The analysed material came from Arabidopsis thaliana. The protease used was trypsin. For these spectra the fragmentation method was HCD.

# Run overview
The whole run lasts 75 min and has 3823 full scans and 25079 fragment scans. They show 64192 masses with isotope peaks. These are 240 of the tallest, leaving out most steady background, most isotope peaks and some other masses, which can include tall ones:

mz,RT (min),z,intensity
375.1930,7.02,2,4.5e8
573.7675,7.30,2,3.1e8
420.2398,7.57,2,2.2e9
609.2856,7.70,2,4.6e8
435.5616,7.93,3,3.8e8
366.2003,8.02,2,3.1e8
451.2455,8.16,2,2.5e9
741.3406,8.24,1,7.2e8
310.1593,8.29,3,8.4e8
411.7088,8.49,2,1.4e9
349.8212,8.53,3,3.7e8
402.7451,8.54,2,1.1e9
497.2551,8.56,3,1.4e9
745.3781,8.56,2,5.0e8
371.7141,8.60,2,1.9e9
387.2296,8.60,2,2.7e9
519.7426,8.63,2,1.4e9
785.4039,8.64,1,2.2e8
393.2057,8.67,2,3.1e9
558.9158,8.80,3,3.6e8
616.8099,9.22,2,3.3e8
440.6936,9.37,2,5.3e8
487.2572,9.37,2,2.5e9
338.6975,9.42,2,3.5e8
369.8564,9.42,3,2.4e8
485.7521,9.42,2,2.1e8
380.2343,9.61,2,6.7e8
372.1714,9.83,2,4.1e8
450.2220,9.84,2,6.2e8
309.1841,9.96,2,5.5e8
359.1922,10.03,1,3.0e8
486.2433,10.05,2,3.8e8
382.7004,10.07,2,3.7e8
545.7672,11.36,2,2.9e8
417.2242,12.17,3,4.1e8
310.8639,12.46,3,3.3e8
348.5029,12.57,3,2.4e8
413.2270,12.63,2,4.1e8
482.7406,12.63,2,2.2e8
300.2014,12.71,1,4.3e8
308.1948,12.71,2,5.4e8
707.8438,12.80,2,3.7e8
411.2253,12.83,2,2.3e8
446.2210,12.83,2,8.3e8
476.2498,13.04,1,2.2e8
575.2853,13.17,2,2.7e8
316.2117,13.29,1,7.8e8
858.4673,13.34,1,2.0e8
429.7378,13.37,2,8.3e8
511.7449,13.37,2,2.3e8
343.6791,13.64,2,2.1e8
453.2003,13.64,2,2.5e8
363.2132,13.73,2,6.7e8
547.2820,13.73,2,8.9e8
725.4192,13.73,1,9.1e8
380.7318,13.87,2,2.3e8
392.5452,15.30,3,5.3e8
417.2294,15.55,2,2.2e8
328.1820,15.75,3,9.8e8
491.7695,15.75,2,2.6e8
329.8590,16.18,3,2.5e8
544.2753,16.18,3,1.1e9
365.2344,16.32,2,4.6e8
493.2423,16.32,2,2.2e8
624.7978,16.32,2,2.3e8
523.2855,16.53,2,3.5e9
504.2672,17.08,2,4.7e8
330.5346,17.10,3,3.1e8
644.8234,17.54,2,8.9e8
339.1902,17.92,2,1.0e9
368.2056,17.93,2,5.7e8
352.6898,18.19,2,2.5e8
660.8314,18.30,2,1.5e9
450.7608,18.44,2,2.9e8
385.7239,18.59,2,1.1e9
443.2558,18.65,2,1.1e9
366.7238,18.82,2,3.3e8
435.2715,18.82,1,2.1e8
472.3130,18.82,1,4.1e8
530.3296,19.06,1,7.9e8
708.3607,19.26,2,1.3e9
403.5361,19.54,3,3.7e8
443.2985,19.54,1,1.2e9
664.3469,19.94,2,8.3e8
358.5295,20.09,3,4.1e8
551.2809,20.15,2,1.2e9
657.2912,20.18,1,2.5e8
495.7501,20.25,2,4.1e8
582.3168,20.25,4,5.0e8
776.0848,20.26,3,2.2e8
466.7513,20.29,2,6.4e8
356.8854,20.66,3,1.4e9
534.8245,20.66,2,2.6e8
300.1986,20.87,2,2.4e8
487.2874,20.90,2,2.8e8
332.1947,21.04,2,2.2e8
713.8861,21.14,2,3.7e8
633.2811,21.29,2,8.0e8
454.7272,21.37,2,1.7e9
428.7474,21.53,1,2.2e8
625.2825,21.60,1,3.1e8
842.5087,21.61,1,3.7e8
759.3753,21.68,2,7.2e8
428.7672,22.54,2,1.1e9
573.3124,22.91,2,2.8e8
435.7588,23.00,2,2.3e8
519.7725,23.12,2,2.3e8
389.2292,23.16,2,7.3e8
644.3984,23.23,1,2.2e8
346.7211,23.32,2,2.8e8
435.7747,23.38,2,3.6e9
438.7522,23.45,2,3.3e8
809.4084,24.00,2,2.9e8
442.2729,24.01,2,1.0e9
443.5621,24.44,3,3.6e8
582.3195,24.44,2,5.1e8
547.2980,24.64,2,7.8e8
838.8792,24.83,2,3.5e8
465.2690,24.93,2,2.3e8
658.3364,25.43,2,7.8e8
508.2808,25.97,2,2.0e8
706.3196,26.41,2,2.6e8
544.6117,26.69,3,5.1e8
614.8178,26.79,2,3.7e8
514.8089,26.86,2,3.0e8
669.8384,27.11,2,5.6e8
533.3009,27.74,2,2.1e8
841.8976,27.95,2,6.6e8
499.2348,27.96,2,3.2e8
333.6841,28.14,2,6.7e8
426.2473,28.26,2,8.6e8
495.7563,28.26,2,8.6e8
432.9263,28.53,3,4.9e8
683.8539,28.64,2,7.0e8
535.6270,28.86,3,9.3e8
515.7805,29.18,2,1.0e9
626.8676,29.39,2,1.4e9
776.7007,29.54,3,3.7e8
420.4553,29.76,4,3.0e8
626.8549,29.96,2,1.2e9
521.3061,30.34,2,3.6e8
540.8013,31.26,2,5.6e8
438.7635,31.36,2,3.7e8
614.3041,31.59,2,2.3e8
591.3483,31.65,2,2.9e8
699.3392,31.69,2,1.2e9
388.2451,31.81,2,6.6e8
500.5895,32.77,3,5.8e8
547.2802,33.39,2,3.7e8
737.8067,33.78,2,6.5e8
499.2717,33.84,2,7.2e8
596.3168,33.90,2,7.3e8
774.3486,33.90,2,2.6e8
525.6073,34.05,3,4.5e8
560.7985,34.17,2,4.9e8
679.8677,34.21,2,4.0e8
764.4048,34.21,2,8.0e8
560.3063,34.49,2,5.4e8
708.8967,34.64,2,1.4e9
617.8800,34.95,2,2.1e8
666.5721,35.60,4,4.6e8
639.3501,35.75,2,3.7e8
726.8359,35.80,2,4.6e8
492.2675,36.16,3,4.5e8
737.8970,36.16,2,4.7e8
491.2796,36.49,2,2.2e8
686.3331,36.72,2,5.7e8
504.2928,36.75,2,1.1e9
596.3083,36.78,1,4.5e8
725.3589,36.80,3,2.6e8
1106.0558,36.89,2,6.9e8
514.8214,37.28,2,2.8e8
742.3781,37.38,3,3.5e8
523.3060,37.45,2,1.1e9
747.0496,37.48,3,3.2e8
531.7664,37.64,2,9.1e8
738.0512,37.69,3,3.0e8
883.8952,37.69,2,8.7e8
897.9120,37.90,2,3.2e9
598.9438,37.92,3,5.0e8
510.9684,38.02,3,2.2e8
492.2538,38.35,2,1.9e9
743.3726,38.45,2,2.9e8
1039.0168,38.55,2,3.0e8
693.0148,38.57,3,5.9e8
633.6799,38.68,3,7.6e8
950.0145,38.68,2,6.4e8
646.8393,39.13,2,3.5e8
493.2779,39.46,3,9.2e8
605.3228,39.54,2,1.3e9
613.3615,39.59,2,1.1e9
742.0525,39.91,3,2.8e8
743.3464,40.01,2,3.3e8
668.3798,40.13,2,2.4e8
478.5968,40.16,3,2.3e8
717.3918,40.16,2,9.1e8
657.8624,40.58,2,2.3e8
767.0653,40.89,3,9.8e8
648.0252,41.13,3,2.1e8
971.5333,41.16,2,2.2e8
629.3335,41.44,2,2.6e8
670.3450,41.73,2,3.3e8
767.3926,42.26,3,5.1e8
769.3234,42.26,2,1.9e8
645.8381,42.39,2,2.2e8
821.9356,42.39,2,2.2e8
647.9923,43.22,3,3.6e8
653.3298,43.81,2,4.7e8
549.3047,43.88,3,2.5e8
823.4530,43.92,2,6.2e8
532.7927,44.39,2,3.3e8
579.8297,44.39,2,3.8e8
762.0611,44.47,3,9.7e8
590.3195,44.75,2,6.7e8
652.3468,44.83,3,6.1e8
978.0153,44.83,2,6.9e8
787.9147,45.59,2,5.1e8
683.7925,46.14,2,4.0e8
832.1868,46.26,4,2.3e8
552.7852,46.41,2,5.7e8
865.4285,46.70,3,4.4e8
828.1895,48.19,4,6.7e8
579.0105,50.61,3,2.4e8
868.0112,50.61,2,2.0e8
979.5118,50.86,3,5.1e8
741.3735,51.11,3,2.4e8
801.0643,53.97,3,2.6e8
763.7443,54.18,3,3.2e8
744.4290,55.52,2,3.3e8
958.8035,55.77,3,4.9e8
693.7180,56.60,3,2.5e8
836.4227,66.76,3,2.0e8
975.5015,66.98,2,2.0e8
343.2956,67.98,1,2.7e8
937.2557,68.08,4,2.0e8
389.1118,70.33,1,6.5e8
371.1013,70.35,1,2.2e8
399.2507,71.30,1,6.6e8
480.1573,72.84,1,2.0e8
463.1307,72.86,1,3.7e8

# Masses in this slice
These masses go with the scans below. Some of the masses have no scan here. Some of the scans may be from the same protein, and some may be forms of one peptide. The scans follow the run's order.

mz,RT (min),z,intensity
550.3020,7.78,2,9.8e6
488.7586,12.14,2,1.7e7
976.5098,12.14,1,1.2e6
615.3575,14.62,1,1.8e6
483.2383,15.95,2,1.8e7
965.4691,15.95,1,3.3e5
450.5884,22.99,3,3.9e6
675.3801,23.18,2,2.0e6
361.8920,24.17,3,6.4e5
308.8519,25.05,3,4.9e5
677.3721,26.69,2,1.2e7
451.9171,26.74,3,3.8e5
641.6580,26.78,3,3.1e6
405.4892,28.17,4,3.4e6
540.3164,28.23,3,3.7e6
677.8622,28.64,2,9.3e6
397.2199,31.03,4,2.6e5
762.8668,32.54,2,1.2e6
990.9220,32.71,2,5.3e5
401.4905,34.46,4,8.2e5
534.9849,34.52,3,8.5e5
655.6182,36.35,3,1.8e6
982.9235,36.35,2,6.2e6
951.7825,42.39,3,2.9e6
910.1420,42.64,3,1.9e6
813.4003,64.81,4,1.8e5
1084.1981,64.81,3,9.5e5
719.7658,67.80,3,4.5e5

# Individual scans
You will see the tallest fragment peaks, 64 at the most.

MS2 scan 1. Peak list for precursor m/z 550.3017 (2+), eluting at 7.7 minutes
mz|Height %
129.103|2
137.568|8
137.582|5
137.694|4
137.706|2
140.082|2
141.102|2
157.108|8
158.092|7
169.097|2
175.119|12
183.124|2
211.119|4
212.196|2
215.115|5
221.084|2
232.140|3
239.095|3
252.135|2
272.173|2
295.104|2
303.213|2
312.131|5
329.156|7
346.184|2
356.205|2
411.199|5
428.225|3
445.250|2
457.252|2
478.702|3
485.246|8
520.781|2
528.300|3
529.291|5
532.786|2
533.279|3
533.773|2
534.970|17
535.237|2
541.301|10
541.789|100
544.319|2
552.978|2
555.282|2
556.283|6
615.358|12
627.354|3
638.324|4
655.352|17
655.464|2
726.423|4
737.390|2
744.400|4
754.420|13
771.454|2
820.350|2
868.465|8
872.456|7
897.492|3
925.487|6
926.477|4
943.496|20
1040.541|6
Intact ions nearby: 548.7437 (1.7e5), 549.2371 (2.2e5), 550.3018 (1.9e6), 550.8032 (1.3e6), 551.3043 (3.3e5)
ID: no reliable match

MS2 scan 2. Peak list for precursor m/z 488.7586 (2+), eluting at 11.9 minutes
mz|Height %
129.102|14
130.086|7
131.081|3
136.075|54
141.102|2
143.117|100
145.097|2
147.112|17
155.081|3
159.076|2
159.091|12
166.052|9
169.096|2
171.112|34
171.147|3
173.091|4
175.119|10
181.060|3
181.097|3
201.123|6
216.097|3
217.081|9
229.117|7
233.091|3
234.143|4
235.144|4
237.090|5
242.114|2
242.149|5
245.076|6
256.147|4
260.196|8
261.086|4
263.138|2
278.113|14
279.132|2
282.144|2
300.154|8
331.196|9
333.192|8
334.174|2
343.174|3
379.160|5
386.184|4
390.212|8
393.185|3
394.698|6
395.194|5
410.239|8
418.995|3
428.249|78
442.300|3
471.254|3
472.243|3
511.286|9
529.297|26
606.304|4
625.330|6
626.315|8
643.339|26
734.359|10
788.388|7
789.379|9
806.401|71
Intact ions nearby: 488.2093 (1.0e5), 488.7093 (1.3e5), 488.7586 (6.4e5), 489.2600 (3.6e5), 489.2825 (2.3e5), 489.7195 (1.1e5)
ID: AVYNTPPSK
Confidence: 0.99
Identified fragments: 143.117 (a2), 428.249 (y4), 806.401 (y7), 136.075 (imm(Y)), 171.112 (b2), 529.297 (y5), 643.339 (y6), 147.112 (y1), 129.102 (y1-H2O), 278.113 (int(YN)), 511.286 (y5-H2O), 331.196 (y3), 789.379 (y7-NH3), 626.315 (y6-NH3), 410.239 (y4-H2O), 130.086 (y1-NH3), 788.388 (y7-H2O), 625.330 (y6-H2O), 394.698 (y7-H2O 2+), 395.194 (y7-NH3 2+), 379.160 (int(YNT)), 235.144 (int(VY-CO)), 234.143 (y2), 256.147 (y5-H2O 2+), 216.097 (int(NT)), 282.144 (int(PPS)), 334.174 (b3), 263.138 (int(VY))

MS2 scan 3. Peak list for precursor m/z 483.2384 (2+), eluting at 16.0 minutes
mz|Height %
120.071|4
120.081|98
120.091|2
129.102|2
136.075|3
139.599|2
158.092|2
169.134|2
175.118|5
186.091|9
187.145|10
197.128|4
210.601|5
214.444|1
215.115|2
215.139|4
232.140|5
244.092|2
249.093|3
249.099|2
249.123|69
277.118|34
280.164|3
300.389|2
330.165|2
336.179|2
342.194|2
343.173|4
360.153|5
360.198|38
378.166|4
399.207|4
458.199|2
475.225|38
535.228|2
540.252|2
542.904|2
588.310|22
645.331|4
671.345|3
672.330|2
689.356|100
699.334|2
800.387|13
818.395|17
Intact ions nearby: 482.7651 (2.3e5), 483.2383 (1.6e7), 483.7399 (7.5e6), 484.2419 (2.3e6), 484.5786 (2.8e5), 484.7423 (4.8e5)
ID: FETIDQGR
Confidence: 0.99
Identified fragments: 689.356 (y6), 120.081 (imm(F)), 249.123 (a2), 360.198 (y3), 475.225 (y4), 277.118 (b2), 588.310 (y5), 818.395 (y7), 800.387 (y7-H2O), 187.145 (int(TI-CO)), 360.153 (b3-H2O), 175.118 (y1), 232.140 (y2), 378.166 (b3), 343.173 (y3-NH3), 197.128 (int(TI-H2O)), 215.139 (int(TI)), 671.345 (y6-H2O), 458.199 (y4-NH3), 330.165 (int(TID)), 158.092 (y1-NH3), 244.092 (int(DQ)), 215.115 (y2-NH3), 672.330 (y6-NH3), 336.179 (y6-H2O 2+)

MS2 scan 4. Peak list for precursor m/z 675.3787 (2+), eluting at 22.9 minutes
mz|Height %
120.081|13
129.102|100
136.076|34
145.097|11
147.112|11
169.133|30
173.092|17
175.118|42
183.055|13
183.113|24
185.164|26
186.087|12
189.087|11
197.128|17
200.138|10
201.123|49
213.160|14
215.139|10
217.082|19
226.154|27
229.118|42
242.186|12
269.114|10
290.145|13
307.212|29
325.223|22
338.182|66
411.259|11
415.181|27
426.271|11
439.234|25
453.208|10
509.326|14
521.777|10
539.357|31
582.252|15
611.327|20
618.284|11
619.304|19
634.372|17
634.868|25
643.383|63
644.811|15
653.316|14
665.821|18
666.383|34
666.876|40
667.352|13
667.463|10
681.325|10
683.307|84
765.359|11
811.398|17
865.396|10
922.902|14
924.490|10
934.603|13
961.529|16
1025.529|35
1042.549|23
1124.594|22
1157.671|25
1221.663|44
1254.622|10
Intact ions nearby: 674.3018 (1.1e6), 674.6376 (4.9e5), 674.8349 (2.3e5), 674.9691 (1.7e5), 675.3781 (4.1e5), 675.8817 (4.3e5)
ID: KPVTLKPGIM[Oxidation]SY
Confidence: 0.99
Identified fragments: 683.307 (y6), 643.383 (precursor-CH4SO 2+), 1221.663 (y11), 666.876 (precursor-NH3 2+), 1025.529 (y9), 136.076 (imm(Y)), 666.383 (precursor-H2O 2+), 539.357 (b5), 307.212 (b3-H2O), 226.154 (b2), 325.223 (b3), 1124.594 (y10), 611.327 (y11 2+), 619.304 (y6-CH4SO), 811.398 (y7), 961.529 (y9-CH4SO), 934.603 (b9), 426.271 (b4), 411.259 (b8 2+), 924.490 (y8), 667.463 (b6), 269.114 (y2)

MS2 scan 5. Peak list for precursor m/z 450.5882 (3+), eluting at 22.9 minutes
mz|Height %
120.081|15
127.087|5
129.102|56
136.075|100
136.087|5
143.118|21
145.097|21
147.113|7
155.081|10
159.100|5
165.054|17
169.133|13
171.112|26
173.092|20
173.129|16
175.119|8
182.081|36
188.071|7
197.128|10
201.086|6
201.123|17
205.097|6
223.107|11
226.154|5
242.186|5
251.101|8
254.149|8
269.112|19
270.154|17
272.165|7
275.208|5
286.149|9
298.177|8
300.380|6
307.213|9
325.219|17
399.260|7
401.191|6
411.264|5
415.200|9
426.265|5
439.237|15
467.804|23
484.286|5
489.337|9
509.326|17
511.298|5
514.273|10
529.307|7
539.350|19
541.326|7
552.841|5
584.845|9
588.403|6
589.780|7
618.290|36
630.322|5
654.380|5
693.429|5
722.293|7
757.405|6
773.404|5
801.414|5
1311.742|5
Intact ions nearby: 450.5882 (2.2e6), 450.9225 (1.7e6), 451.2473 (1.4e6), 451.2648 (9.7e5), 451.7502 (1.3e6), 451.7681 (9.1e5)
Same neutral mass as scan 4, in a different charge state and at about the same time. Recurring here: scan 4's b2, b3, b4, b5, b8 2+ and y2.
ID: KPVTLKPGIM[Oxidation]SY
Confidence: 0.95
Identified fragments: 136.075 (imm(Y)), 182.081 (y1), 467.804 (b9 2+), 269.112 (y2), 539.350 (b5), 325.219 (b3), 415.200 (int(PGIM[Oxidation])), 584.845 (b11 2+), 307.213 (b3-H2O), 251.101 (y2-H2O), 541.326 (b10 2+), 226.154 (b2), 411.264 (b8 2+), 426.265 (b4)

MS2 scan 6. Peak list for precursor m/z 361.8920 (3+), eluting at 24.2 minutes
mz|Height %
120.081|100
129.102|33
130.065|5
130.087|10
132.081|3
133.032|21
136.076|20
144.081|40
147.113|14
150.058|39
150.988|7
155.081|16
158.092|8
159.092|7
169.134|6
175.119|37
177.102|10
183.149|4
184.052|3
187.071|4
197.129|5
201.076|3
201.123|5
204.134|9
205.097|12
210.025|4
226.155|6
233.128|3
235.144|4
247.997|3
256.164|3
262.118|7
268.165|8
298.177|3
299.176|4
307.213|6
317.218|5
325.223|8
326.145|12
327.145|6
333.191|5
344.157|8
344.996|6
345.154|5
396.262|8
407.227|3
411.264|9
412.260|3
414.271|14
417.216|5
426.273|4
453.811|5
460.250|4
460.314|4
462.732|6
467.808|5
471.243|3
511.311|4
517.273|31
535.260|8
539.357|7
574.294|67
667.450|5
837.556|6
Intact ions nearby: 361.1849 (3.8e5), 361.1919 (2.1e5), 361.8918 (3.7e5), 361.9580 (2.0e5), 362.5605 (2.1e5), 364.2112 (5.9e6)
Relative to scan 5, this peptide measures about 266.09 Da lighter. Recurring here: that scan's b2, b3, b4, b5, b8 2+ and b9 2+.
ID: KPVTLKPGIM
Confidence: 0.90
Identified fragments: 150.058 (y1), 411.264 (b8 2+), 325.223 (b3), 539.357 (b5), 307.213 (b3-H2O), 226.155 (b2), 467.808 (b9 2+), 667.450 (b6), 417.216 (y4), 426.273 (b4)

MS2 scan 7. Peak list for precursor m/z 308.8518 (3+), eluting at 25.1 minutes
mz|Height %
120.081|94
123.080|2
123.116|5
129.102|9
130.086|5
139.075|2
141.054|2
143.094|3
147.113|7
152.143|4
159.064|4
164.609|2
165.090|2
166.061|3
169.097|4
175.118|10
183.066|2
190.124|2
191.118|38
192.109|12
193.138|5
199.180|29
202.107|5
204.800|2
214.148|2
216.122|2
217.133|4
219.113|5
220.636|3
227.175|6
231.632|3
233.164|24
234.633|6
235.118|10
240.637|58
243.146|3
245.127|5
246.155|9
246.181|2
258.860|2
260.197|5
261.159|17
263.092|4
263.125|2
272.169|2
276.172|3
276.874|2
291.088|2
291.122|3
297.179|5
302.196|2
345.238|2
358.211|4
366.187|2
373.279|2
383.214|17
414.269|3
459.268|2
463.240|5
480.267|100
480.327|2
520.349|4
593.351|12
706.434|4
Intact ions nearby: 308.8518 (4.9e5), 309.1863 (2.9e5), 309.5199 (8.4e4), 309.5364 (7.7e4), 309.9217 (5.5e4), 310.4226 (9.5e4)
ID: AFLLPHAR
Confidence: 0.99
Identified fragments: 480.267 (y4), 120.081 (imm(F)), 240.637 (y4 2+), 191.118 (a2), 199.180 (int(LL-CO)), 233.164 (int(FL-CO)), 261.159 (int(FL)), 383.214 (y3), 192.109 (y3 2+), 593.351 (y5), 175.118 (y1), 235.118 (int(PH)), 246.155 (y2), 227.175 (int(LL)), 219.113 (b2), 463.240 (y4-NH3), 297.179 (y5 2+), 706.434 (y6), 366.187 (y3-NH3)

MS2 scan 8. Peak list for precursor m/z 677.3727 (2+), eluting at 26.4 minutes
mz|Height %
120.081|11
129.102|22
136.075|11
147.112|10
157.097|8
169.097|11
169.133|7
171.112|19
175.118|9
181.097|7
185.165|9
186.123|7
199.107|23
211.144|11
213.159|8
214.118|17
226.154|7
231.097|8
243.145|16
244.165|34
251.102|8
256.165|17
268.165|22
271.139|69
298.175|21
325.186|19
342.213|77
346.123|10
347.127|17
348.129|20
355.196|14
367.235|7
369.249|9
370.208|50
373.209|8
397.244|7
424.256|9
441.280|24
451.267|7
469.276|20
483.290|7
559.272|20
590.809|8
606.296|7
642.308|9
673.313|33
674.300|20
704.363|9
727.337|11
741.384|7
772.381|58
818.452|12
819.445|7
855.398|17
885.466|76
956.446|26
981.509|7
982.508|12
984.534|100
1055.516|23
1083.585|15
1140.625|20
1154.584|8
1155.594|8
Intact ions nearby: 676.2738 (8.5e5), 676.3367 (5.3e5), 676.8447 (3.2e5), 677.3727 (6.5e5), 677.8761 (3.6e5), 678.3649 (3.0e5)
ID: GGVGVVIVNGEEPK
Confidence: 0.99
Identified fragments: 984.534 (y9), 342.213 (a5), 885.466 (y8), 271.139 (b4), 772.381 (y7), 370.208 (b5), 244.165 (y2), 673.313 (y6), 441.280 (a6), 129.102 (y1-H2O), 1140.625 (y11), 559.272 (y5), 469.276 (b6), 214.118 (b3), 256.165 (int(VGV)), 243.145 (a4), 355.196 (y3-H2O), 147.112 (y1), 369.249 (int(GVVI)), 185.165 (int(VI-CO)), 373.209 (y3), 157.097 (int(GV)), 213.159 (int(VI)), 186.123 (a3), 451.267 (b6-H2O), 226.154 (y2-H2O)

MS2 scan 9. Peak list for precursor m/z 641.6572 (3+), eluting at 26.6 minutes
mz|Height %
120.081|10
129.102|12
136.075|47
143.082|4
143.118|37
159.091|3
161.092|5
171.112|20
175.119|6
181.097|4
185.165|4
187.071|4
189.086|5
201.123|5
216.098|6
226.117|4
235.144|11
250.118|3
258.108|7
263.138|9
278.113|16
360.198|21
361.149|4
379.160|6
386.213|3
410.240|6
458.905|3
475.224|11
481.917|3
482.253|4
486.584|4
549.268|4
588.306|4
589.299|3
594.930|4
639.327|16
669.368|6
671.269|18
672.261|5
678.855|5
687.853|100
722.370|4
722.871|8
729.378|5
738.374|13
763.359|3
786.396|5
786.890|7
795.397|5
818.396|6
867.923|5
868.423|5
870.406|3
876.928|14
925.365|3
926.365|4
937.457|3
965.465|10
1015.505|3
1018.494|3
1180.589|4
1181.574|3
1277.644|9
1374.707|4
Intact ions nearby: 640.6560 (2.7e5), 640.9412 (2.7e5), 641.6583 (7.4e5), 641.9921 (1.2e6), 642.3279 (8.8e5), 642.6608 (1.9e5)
Compared with scan 2, the neutral mass is about 946.45 Da heavier. Shared peaks include that scan's b2. Moved by the same mass: scan 2's y2 to 1180.589 (y10 here), y3 to 1277.644 (y11 here), y4 to 1374.707 (y12 here).
ID: AVYNTPPSKFETIDQGR
Confidence: 0.99
Identified fragments: 687.853 (y12 2+), 136.075 (imm(Y)), 143.118 (a2), 360.198 (y3), 171.112 (b2), 639.327 (y11 2+), 278.113 (int(YN)), 876.928 (y15 2+), 738.374 (y13 2+), 475.224 (y4), 235.144 (int(VY-CO)), 965.465 (y8), 120.081 (imm(F)), 1277.644 (y11), 263.138 (int(VY)), 786.890 (y14-NH3 2+), 818.396 (y7), 379.160 (int(YNT)), 216.098 (int(NT)), 175.119 (y1), 410.240 (int(PPSK)), 868.423 (y15-NH3 2+), 795.397 (y14 2+), 729.378 (y13-H2O 2+), 786.396 (y14-H2O 2+), 867.923 (y15-H2O 2+), 1374.707 (y12), 588.306 (y5), 549.268 (b5), 1180.589 (y10), 361.149 (int(YNT-H2O)), 250.118 (int(YN-CO)), 589.299 (int(PSKFE))

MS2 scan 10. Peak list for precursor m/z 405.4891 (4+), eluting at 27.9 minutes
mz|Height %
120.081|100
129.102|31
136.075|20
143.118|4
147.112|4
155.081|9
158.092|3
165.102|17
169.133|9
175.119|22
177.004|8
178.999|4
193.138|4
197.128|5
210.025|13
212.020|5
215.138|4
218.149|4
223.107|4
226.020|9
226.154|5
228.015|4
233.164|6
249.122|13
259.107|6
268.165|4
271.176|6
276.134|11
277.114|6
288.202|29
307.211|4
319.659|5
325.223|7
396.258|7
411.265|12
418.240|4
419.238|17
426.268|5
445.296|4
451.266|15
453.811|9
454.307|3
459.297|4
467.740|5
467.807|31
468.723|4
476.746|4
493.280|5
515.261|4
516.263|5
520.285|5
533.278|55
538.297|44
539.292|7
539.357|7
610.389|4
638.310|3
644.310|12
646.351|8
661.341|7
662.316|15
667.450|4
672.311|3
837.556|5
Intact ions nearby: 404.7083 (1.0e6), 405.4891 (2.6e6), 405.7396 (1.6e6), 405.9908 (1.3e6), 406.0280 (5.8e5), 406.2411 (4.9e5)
Relative to scan 4, the neutral mass is about 269.18 Da heavier. The peaks in common include that scan's b2, b3, b4, b5, b6 and b8 2+. Shifted by that mass: that scan's y2 to 538.297 (y4 here).
ID: KPVTLKPGIM[Oxidation]SYLR
Confidence: 0.99
Identified fragments: 538.297 (y4), 467.807 (b9 2+), 288.202 (y2), 175.119 (y1), 136.075 (imm(Y)), 451.266 (y3), 411.265 (b8 2+), 325.223 (b3), 539.357 (b5), 396.258 (int(LKPG)), 271.176 (y2-NH3), 426.268 (b4), 226.154 (b2), 467.740 (y8-H2O 2+), 520.285 (y4-H2O), 476.746 (y8 2+), 459.297 (b9-NH3 2+), 667.450 (b6), 268.165 (int(PGI)), 307.211 (b3-H2O), 158.092 (y1-NH3)

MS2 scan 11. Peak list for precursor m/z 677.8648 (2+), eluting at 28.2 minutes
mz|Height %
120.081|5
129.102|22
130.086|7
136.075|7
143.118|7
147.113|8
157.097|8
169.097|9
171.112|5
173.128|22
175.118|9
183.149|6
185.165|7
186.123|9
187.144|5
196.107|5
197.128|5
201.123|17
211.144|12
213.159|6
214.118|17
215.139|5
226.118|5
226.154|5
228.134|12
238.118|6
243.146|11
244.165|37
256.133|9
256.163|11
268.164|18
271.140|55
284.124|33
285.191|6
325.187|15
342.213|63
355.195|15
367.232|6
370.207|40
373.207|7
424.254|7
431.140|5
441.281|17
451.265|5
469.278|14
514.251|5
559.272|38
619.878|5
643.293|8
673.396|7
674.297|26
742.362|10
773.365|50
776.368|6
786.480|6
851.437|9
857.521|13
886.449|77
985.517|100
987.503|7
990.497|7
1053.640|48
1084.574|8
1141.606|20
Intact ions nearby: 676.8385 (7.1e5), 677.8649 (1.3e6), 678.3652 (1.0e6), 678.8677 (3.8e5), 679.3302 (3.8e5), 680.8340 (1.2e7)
Against scan 8, this peptide measures about 0.98 Da heavier. The peaks in common include that scan's b3, b4, b5, b6, y1, y2, y3 and y5. Shifted by that mass: scan 8's y6 to 674.297, y7 to 773.365, y8 to 886.449, y9 to 985.517, y11 to 1141.606.
ID: GGVGVVIVN[Deamidated]GEEPK
Confidence: 0.99
Identified fragments: 985.517 (y9), 886.449 (y8), 342.213 (a5), 271.140 (b4), 773.365 (y7), 370.207 (b5), 559.272 (y5), 244.165 (y2), 674.297 (y6), 129.102 (y1-H2O), 1141.606 (y11), 214.118 (b3), 441.281 (a6), 355.195 (y3-H2O), 469.278 (b6), 256.163 (int(VGV)), 243.146 (a4), 186.123 (a3), 157.097 (int(GV)), 147.113 (y1), 130.086 (y1-NH3), 185.165 (int(VI-CO)), 373.207 (y3), 213.159 (int(VI)), 451.265 (b6-H2O), 226.154 (y2-H2O), 196.107 (b3-H2O), 431.140 (int(N[Deamidated]GEE))

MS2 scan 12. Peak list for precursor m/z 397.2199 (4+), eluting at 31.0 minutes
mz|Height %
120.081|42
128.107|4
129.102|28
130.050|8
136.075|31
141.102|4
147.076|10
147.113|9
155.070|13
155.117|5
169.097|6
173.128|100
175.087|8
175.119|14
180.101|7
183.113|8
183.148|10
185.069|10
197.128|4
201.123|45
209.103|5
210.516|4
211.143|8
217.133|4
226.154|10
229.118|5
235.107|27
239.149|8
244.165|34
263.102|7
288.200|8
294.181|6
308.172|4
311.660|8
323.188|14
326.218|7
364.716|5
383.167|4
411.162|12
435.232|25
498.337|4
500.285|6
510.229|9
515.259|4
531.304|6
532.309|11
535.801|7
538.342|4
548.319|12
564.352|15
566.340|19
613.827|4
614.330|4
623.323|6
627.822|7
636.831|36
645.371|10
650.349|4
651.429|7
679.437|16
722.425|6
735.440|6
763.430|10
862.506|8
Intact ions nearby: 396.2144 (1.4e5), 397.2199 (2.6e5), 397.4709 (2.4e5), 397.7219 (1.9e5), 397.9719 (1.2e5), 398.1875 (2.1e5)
ID: LSLSDAHVLS[Formyl]YKPK
Confidence: 0.75
Could also be: LSLSDAHVLSYK[Formyl]PK 0.15
Identified fragments (first sequence): 173.128 (a2), 201.123 (b2), 636.831 (y11 2+), 244.165 (y2), 136.075 (imm(Y)), 129.102 (y1-H2O), 411.162 (int(SDAH)), 226.154 (y2-H2O), 763.430 (y6), 147.113 (y1), 183.113 (b2-H2O), 862.506 (y7), 627.822 (y11-H2O 2+), 535.801 (y9 2+), 500.285 (y8 2+), 308.172 (int(AHV)), 650.349 (y5)

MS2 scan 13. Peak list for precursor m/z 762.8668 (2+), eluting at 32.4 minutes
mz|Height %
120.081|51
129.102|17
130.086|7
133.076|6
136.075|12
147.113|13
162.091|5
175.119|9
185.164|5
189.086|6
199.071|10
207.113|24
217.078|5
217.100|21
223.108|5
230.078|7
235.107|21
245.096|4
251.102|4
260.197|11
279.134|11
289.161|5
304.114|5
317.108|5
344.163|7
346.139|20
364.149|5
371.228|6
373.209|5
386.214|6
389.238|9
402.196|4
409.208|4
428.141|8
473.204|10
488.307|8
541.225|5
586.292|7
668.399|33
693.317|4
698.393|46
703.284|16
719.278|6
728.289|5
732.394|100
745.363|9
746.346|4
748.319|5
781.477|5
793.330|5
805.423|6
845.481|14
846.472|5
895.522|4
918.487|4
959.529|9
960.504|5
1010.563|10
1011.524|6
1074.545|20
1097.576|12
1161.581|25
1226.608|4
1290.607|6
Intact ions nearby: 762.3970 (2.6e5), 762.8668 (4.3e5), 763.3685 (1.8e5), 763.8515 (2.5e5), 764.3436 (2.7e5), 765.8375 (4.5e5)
ID: FSESNN[Deamidated]IPM[Oxidation]VELK
Confidence: 0.70
Could also be: FSESN[Deamidated]NIPM[Oxidation]VELK 0.25
Identified fragments (first sequence): 732.394 (y6), 120.081 (imm(F)), 668.399 (y6-CH4SO), 1161.581 (y10), 207.113 (a2), 235.107 (b2), 217.100 (b2-H2O), 346.139 (b3-H2O), 1074.545 (y9), 129.102 (y1-H2O), 845.481 (y7), 147.113 (y1), 1097.576 (y10-CH4SO), 260.197 (y2), 473.204 (int(N[Deamidated]IPM[Oxidation])), 389.238 (y3), 488.307 (y4), 586.292 (int(PM[Oxidation]VEL)), 230.078 (int(NN[Deamidated])), 130.086 (y1-NH3), 344.163 (int(PM[Oxidation]V)), 371.228 (y3-H2O), 793.330 (b7), 781.477 (y7-CH4SO), 304.114 (int(SES)), 317.108 (int(SNN[Deamidated])), 960.504 (y8), 364.149 (b3), 245.096 (int(PM[Oxidation]))

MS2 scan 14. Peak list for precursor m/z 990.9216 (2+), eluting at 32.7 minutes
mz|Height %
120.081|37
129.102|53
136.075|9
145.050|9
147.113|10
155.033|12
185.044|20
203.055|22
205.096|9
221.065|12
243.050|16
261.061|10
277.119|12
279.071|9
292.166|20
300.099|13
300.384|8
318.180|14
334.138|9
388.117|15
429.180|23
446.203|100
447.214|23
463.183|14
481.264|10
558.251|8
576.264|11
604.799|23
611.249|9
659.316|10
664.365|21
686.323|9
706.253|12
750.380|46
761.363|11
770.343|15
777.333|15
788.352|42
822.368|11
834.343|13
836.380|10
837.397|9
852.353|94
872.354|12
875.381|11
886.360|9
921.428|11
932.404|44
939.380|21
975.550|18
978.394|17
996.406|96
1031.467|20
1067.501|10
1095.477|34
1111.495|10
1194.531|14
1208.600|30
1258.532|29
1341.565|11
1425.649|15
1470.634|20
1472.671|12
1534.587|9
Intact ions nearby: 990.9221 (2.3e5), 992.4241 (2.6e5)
ID: IGFEEM[Oxidation]YVGSPGSMW[Dioxidation]DK
Confidence: 0.55
Could also be: IGFEEM[Oxidation]YVGSPGSM[Dioxidation]WDK 0.35
Identified fragments (first sequence): 996.406 (y9), 852.353 (y7), 129.102 (y1-H2O), 120.081 (imm(F)), 1095.477 (y10), 1258.532 (y11), 939.380 (y8), 978.394 (y9-H2O), 318.180 (b3), 463.183 (y3-NH3), 834.343 (y7-H2O), 1341.565 (y12-CH4SO), 921.428 (b8-CH4SO), 576.264 (b5), 822.368 (b7-CH4SO), 147.113 (y1), 886.360 (b7), 136.075 (imm(Y)), 611.249 (y4), 334.138 (int(GFE)), 558.251 (b5-H2O)

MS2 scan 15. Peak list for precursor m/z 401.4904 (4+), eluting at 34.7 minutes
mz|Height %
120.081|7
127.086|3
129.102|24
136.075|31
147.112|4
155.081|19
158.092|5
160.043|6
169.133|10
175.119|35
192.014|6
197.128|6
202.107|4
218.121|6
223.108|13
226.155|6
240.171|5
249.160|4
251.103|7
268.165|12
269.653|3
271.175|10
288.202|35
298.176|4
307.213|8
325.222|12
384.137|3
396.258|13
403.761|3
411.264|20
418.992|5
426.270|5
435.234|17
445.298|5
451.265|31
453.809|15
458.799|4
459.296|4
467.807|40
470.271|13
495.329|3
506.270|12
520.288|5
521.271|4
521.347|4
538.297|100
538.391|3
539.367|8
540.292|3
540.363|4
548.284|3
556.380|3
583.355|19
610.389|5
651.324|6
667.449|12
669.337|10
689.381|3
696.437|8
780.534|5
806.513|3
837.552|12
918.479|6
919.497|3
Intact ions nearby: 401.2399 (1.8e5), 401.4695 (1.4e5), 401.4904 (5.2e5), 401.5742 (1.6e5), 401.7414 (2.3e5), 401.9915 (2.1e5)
Against scan 10, the neutral mass is about 15.99 Da lighter. The peaks in common include scan 10's b4, b6, b8 2+, b9 2+, y1, y2, y3 and y4.
ID: KPVTLKPGIMSYLR
Confidence: 0.99
Identified fragments: 538.297 (y4), 467.807 (b9 2+), 175.119 (y1), 288.202 (y2), 136.075 (imm(Y)), 451.265 (y3), 411.264 (b8 2+), 155.081 (int(PG)), 223.108 (int(SY-CO)), 396.258 (int(LKPG)), 667.449 (b6), 325.222 (b3), 268.165 (int(PGI)), 271.175 (y2-NH3), 669.337 (y5), 169.133 (int(PV-CO)), 307.213 (b3-H2O), 251.103 (int(SY)), 651.324 (y5-H2O), 226.155 (b2), 197.128 (int(PV)), 918.479 (y8-H2O), 520.288 (y4-H2O), 158.092 (y1-NH3), 426.270 (b4), 298.176 (int(PVT)), 521.271 (y4-NH3), 459.296 (b9-NH3 2+), 458.799 (b9-H2O 2+), 521.347 (b5-H2O), 269.653 (y4 2+), 127.086 (int(PG-CO))

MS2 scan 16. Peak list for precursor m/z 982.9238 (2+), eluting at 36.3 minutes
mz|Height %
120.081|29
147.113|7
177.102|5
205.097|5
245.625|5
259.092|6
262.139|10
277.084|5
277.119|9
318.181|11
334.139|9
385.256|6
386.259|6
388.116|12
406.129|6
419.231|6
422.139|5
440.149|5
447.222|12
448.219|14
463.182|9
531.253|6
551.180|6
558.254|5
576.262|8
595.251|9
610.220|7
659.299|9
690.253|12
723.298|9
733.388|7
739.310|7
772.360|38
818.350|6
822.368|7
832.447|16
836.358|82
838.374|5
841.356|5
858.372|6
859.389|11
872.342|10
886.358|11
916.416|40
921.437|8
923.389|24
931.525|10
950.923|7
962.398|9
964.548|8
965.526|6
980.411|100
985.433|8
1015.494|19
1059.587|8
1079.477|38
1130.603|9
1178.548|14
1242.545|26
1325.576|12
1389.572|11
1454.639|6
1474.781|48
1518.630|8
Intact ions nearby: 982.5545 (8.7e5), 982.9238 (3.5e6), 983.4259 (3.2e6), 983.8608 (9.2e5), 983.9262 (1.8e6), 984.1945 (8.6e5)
ID: IGFEEM[Oxidation]YVGSPGSM[Oxidation]WDK
Confidence: 0.99
Identified fragments: 980.411 (y9), 836.358 (y7), 916.416 (y9-CH4SO), 1079.477 (y10), 772.360 (y7-CH4SO), 120.081 (imm(F)), 1242.545 (y11), 923.389 (y8), 448.219 (y3), 1178.548 (y11-CH4SO), 1325.576 (y12-CH4SO), 388.116 (int(EEM[Oxidation]-H2O)), 447.222 (b4), 690.253 (int(PGSM[Oxidation]WD)), 318.181 (b3), 1389.572 (y12), 859.389 (y8-CH4SO), 886.358 (b7), 262.139 (y2), 595.251 (y4), 334.139 (int(GFE)), 723.298 (b6), 659.299 (b6-CH4SO), 277.119 (int(FE)), 962.398 (y9-H2O), 463.182 (int(GFEE)), 576.262 (b5), 921.437 (b8-CH4SO), 985.433 (b8), 1518.630 (y13), 822.368 (b7-CH4SO), 950.923 (precursor-CH4SO 2+), 147.113 (y1), 739.310 (y6), 406.129 (int(EEM[Oxidation])), 858.372 (a7), 818.350 (y7-H2O), 419.231 (a4), 259.092 (int(EE)), 531.253 (y4-CH4SO), 205.097 (int(GF)), 277.084 (int(EM[Oxidation])), 558.254 (b5-H2O), 422.139 (int(EM[Oxidation]Y-H2O)), 440.149 (int(EM[Oxidation]Y)), 177.102 (int(GF-CO))

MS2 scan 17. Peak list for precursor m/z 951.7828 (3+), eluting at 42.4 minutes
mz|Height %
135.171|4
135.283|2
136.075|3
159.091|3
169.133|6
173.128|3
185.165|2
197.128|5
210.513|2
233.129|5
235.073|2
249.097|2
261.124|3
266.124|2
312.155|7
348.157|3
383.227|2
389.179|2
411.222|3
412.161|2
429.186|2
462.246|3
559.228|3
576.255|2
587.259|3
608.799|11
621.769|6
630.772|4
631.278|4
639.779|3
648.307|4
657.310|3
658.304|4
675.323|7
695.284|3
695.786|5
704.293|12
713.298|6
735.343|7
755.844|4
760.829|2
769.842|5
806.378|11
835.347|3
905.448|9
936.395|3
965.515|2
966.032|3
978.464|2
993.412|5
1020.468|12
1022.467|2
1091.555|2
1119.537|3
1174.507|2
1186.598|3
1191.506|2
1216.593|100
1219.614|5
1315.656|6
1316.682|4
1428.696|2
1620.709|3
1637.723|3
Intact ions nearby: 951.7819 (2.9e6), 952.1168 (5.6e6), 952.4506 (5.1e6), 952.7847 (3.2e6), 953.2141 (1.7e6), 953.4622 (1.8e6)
ID: QHYFVC[Carbamidomethyl]TGPTSM[Oxidation]LVPVDVASGETWR
Confidence: 0.99
Identified fragments: 1216.593 (y11), 704.293 (b12-H2O 2+), 1020.468 (y9), 608.799 (y11 2+), 806.378 (y7), 905.448 (y8), 735.343 (y6), 675.323 (b5), 312.155 (int(PVD)), 169.133 (int(VP-CO)), 713.298 (b12 2+), 1315.656 (y12), 993.412 (b8), 233.129 (int(M[Oxidation]L-CO)), 769.842 (b13 2+), 197.128 (int(VP)), 658.304 (b5-NH3), 648.307 (y5), 631.278 (y5-NH3), 630.772 (b11-H2O 2+), 936.395 (b7), 411.222 (int(VPVD)), 261.124 (int(M[Oxidation]L)), 1119.537 (y10), 1637.723 (b14), 1620.709 (b14-NH3), 462.246 (y3), 639.779 (b11 2+), 559.228 (b4-NH3), 159.091 (imm(W)), 657.310 (b5-H2O), 136.075 (imm(Y)), 835.347 (b6), 348.157 (int(SM[Oxidation]L)), 587.259 (b10-H2O 2+), 1191.506 (b10), 235.073 (int(SM[Oxidation])), 760.829 (b13-H2O 2+), 266.124 (b2), 1174.507 (b10-NH3), 249.097 (b2-NH3), 412.161 (b3-NH3), 429.186 (b3), 576.255 (b4)

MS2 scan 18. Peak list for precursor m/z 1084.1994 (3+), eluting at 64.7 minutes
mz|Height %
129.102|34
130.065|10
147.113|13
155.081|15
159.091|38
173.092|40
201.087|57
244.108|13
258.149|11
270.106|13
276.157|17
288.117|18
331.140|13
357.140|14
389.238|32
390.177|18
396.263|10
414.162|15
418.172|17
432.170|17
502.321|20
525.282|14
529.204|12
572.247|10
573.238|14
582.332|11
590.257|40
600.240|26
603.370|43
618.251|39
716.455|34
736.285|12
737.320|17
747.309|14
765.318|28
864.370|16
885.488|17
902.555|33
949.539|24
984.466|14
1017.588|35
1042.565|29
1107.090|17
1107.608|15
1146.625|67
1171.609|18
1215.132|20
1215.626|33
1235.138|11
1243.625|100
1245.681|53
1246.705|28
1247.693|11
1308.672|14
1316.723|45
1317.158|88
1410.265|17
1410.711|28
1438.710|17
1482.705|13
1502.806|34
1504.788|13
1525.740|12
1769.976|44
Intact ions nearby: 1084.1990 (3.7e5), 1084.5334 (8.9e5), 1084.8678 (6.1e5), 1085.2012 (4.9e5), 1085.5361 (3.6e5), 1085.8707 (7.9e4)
ID: AESSGWFGSEEGEKPGIWAVEDSVITLLEK
Confidence: 0.99
Identified fragments: 1243.625 (y23 2+), 1317.158 (y24 2+), 1146.625 (y10), 201.087 (b2), 1245.681 (y11), 1316.723 (y12), 1769.976 (y16), 603.370 (y5), 590.257 (a6), 173.092 (a2), 618.251 (b6), 159.091 (imm(W)), 1017.588 (y9), 716.455 (y6), 1502.806 (y13), 129.102 (y1-H2O), 902.555 (y8), 1215.626 (y22 2+ 13C), 389.238 (y3), 1042.565 (y19 2+), 765.318 (b7), 600.240 (b6-H2O), 949.539 (y17 2+), 1215.132 (y22 2+), 502.321 (y4), 1171.609 (y21 2+), 288.117 (b3), 418.172 (int(SSGW)), 885.488 (y16 2+), 1107.090 (y20 2+), 737.320 (a7), 432.170 (b5), 1438.710 (y26 2+), 276.157 (y2), 155.081 (int(PG)), 414.162 (b5-H2O), 525.282 (int(PGIWA)), 747.309 (b7-H2O), 1308.672 (y24-NH3 2+), 357.140 (b4-H2O), 270.106 (b3-H2O), 331.140 (int(SGW)), 244.108 (int(GW)), 147.113 (y1), 1525.740 (y28 2+), 258.149 (y2-H2O), 1235.138 (y23-NH3 2+), 396.263 (int(KPGI))

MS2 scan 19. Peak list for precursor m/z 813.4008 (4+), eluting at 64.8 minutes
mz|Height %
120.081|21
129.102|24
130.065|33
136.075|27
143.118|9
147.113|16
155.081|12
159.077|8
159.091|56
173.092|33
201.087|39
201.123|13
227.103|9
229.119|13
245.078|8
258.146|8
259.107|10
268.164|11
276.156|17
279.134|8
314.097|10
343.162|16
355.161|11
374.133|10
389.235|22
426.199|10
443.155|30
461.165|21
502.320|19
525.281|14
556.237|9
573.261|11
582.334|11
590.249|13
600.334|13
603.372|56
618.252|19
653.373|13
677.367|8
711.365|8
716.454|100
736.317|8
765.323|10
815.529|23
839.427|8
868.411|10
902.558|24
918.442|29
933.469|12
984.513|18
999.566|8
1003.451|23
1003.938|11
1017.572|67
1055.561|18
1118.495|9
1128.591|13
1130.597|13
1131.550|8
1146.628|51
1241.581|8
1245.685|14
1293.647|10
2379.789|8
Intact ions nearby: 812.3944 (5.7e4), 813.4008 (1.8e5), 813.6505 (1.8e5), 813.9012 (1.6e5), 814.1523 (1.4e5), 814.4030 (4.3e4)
Same neutral mass as scan 18, at another charge and at about the same time. The peaks in common include scan 18's y3, y4, y5, y6, y8, y9, y10 and y11.
ID: AESSGWFGSEEGEKPGIWAVEDSVITLLEK
Confidence: 0.90
Identified fragments: 716.454 (y6), 1017.572 (y9), 159.091 (imm(W)), 603.372 (y5), 1146.628 (y10), 201.087 (b2), 173.092 (a2), 902.558 (y8), 129.102 (y1-H2O), 815.529 (y7), 1003.451 (b19 2+), 389.235 (y3), 120.081 (imm(F)), 502.320 (y4), 618.252 (b6), 276.156 (y2), 147.113 (y1), 1245.685 (y11), 525.281 (int(PGIWA)), 229.119 (int(VE)), 201.123 (int(VE-CO)), 155.081 (int(PG)), 268.164 (int(PGI)), 765.323 (b7), 245.078 (int(ED)), 258.146 (y2-H2O), 999.566 (y9-H2O)

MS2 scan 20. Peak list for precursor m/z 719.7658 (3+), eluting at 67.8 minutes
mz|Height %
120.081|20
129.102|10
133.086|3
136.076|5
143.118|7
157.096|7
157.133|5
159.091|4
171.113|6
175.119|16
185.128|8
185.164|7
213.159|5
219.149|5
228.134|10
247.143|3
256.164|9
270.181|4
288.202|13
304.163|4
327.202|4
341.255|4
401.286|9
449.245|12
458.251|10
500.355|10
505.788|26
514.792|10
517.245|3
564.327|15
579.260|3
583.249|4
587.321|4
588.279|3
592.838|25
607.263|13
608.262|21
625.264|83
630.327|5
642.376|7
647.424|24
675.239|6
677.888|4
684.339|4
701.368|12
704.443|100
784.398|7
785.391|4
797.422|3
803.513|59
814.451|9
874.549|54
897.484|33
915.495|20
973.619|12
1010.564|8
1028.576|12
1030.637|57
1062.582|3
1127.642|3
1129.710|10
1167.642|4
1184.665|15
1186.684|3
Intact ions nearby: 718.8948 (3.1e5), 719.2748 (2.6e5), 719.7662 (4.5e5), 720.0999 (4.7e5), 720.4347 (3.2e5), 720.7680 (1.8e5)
ID: IAAIM[Oxidation]NALTLVGVAVGFVLLR
Confidence: 0.99
Identified fragments: 704.443 (y6), 803.513 (y7), 1030.637 (y10), 874.549 (y8), 897.484 (b9-H2O), 647.424 (y5), 120.081 (imm(F)), 915.495 (b9), 175.119 (y1), 1184.665 (b12), 288.202 (y2), 1028.576 (b10), 701.368 (b7), 973.619 (y9), 1129.710 (y11), 228.134 (int(GVA)), 500.355 (y4), 129.102 (int(VG-CO)), 256.164 (b3), 401.286 (y3), 814.451 (b8), 185.128 (b2), 1010.564 (b10-H2O), 143.118 (int(VA-CO)), 157.096 (int(VG)), 185.164 (int(LV-CO)), 171.113 (int(VA)), 157.133 (a2), 630.327 (b6), 219.149 (int(FV-CO)), 213.159 (int(LV)), 684.339 (b7-NH3), 270.181 (int(LVG)), 304.163 (int(VGF)), 327.202 (int(VGVA)), 1167.642 (b12-NH3), 247.143 (int(FV)), 1127.642 (b11), 797.422 (b8-NH3)

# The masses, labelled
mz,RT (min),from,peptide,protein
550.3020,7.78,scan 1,unknown,-
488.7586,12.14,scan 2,AVYNTPPSK,PNSB2
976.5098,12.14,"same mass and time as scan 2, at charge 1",AVYNTPPSK,PNSB2
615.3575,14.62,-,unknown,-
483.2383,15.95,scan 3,FETIDQGR,PNSB2
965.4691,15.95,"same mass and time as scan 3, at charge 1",FETIDQGR,PNSB2
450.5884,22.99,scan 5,KPVTLKPGIM[Oxidation]SY,PNSB2
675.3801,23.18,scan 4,KPVTLKPGIM[Oxidation]SY,PNSB2
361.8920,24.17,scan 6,KPVTLKPGIM,PNSB2
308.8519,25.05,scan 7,AFLLPHAR,CYP28
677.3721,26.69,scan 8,GGVGVVIVNGEEPK,PNSB2
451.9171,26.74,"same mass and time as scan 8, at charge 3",GGVGVVIVNGEEPK,PNSB2
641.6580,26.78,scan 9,AVYNTPPSKFETIDQGR,PNSB2
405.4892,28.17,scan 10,KPVTLKPGIM[Oxidation]SYLR,PNSB2
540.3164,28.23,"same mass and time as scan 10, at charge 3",KPVTLKPGIM[Oxidation]SYLR,PNSB2
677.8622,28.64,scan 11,GGVGVVIVN[Deamidated]GEEPK,PNSB2
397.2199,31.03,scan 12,LSLSDAHVLS[Formyl]YKPK (site uncertain),PNSB2
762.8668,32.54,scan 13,FSESNN[Deamidated]IPM[Oxidation]VELK (site uncertain),PNSB2
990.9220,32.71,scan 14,IGFEEM[Oxidation]YVGSPGSMW[Dioxidation]DK (site uncertain),PNSB2
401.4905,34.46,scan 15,KPVTLKPGIMSYLR,PNSB2
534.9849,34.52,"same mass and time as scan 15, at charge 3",KPVTLKPGIMSYLR,PNSB2
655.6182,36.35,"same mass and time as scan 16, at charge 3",IGFEEM[Oxidation]YVGSPGSM[Oxidation]WDK,PNSB2
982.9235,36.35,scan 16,IGFEEM[Oxidation]YVGSPGSM[Oxidation]WDK,PNSB2
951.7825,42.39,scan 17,QHYFVC[Carbamidomethyl]TGPTSM[Oxidation]LVPVDVASGETWR,PNSB2
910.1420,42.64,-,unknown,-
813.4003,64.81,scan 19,AESSGWFGSEEGEKPGIWAVEDSVITLLEK,PNSB2
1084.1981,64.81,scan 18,AESSGWFGSEEGEKPGIWAVEDSVITLLEK,PNSB2
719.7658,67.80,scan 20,IAAIM[Oxidation]NALTLVGVAVGFVLLR,At2g26500 (O48717)

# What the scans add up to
- Scans 2, 3, 4, 5, 6, 8, 9, 10, 11, 12, 13, 14, 15, 16, 17, 18 and 19: 12 peptides of Photosynthetic NDH subunit of subcomplex B 2, chloroplastic (PNSB2, Q94AQ8). These scans cover residues 44-56, 65-78, 100-113, 173-186, 224-253, 269-285, 294-310 and 314-338 of its 348 residues.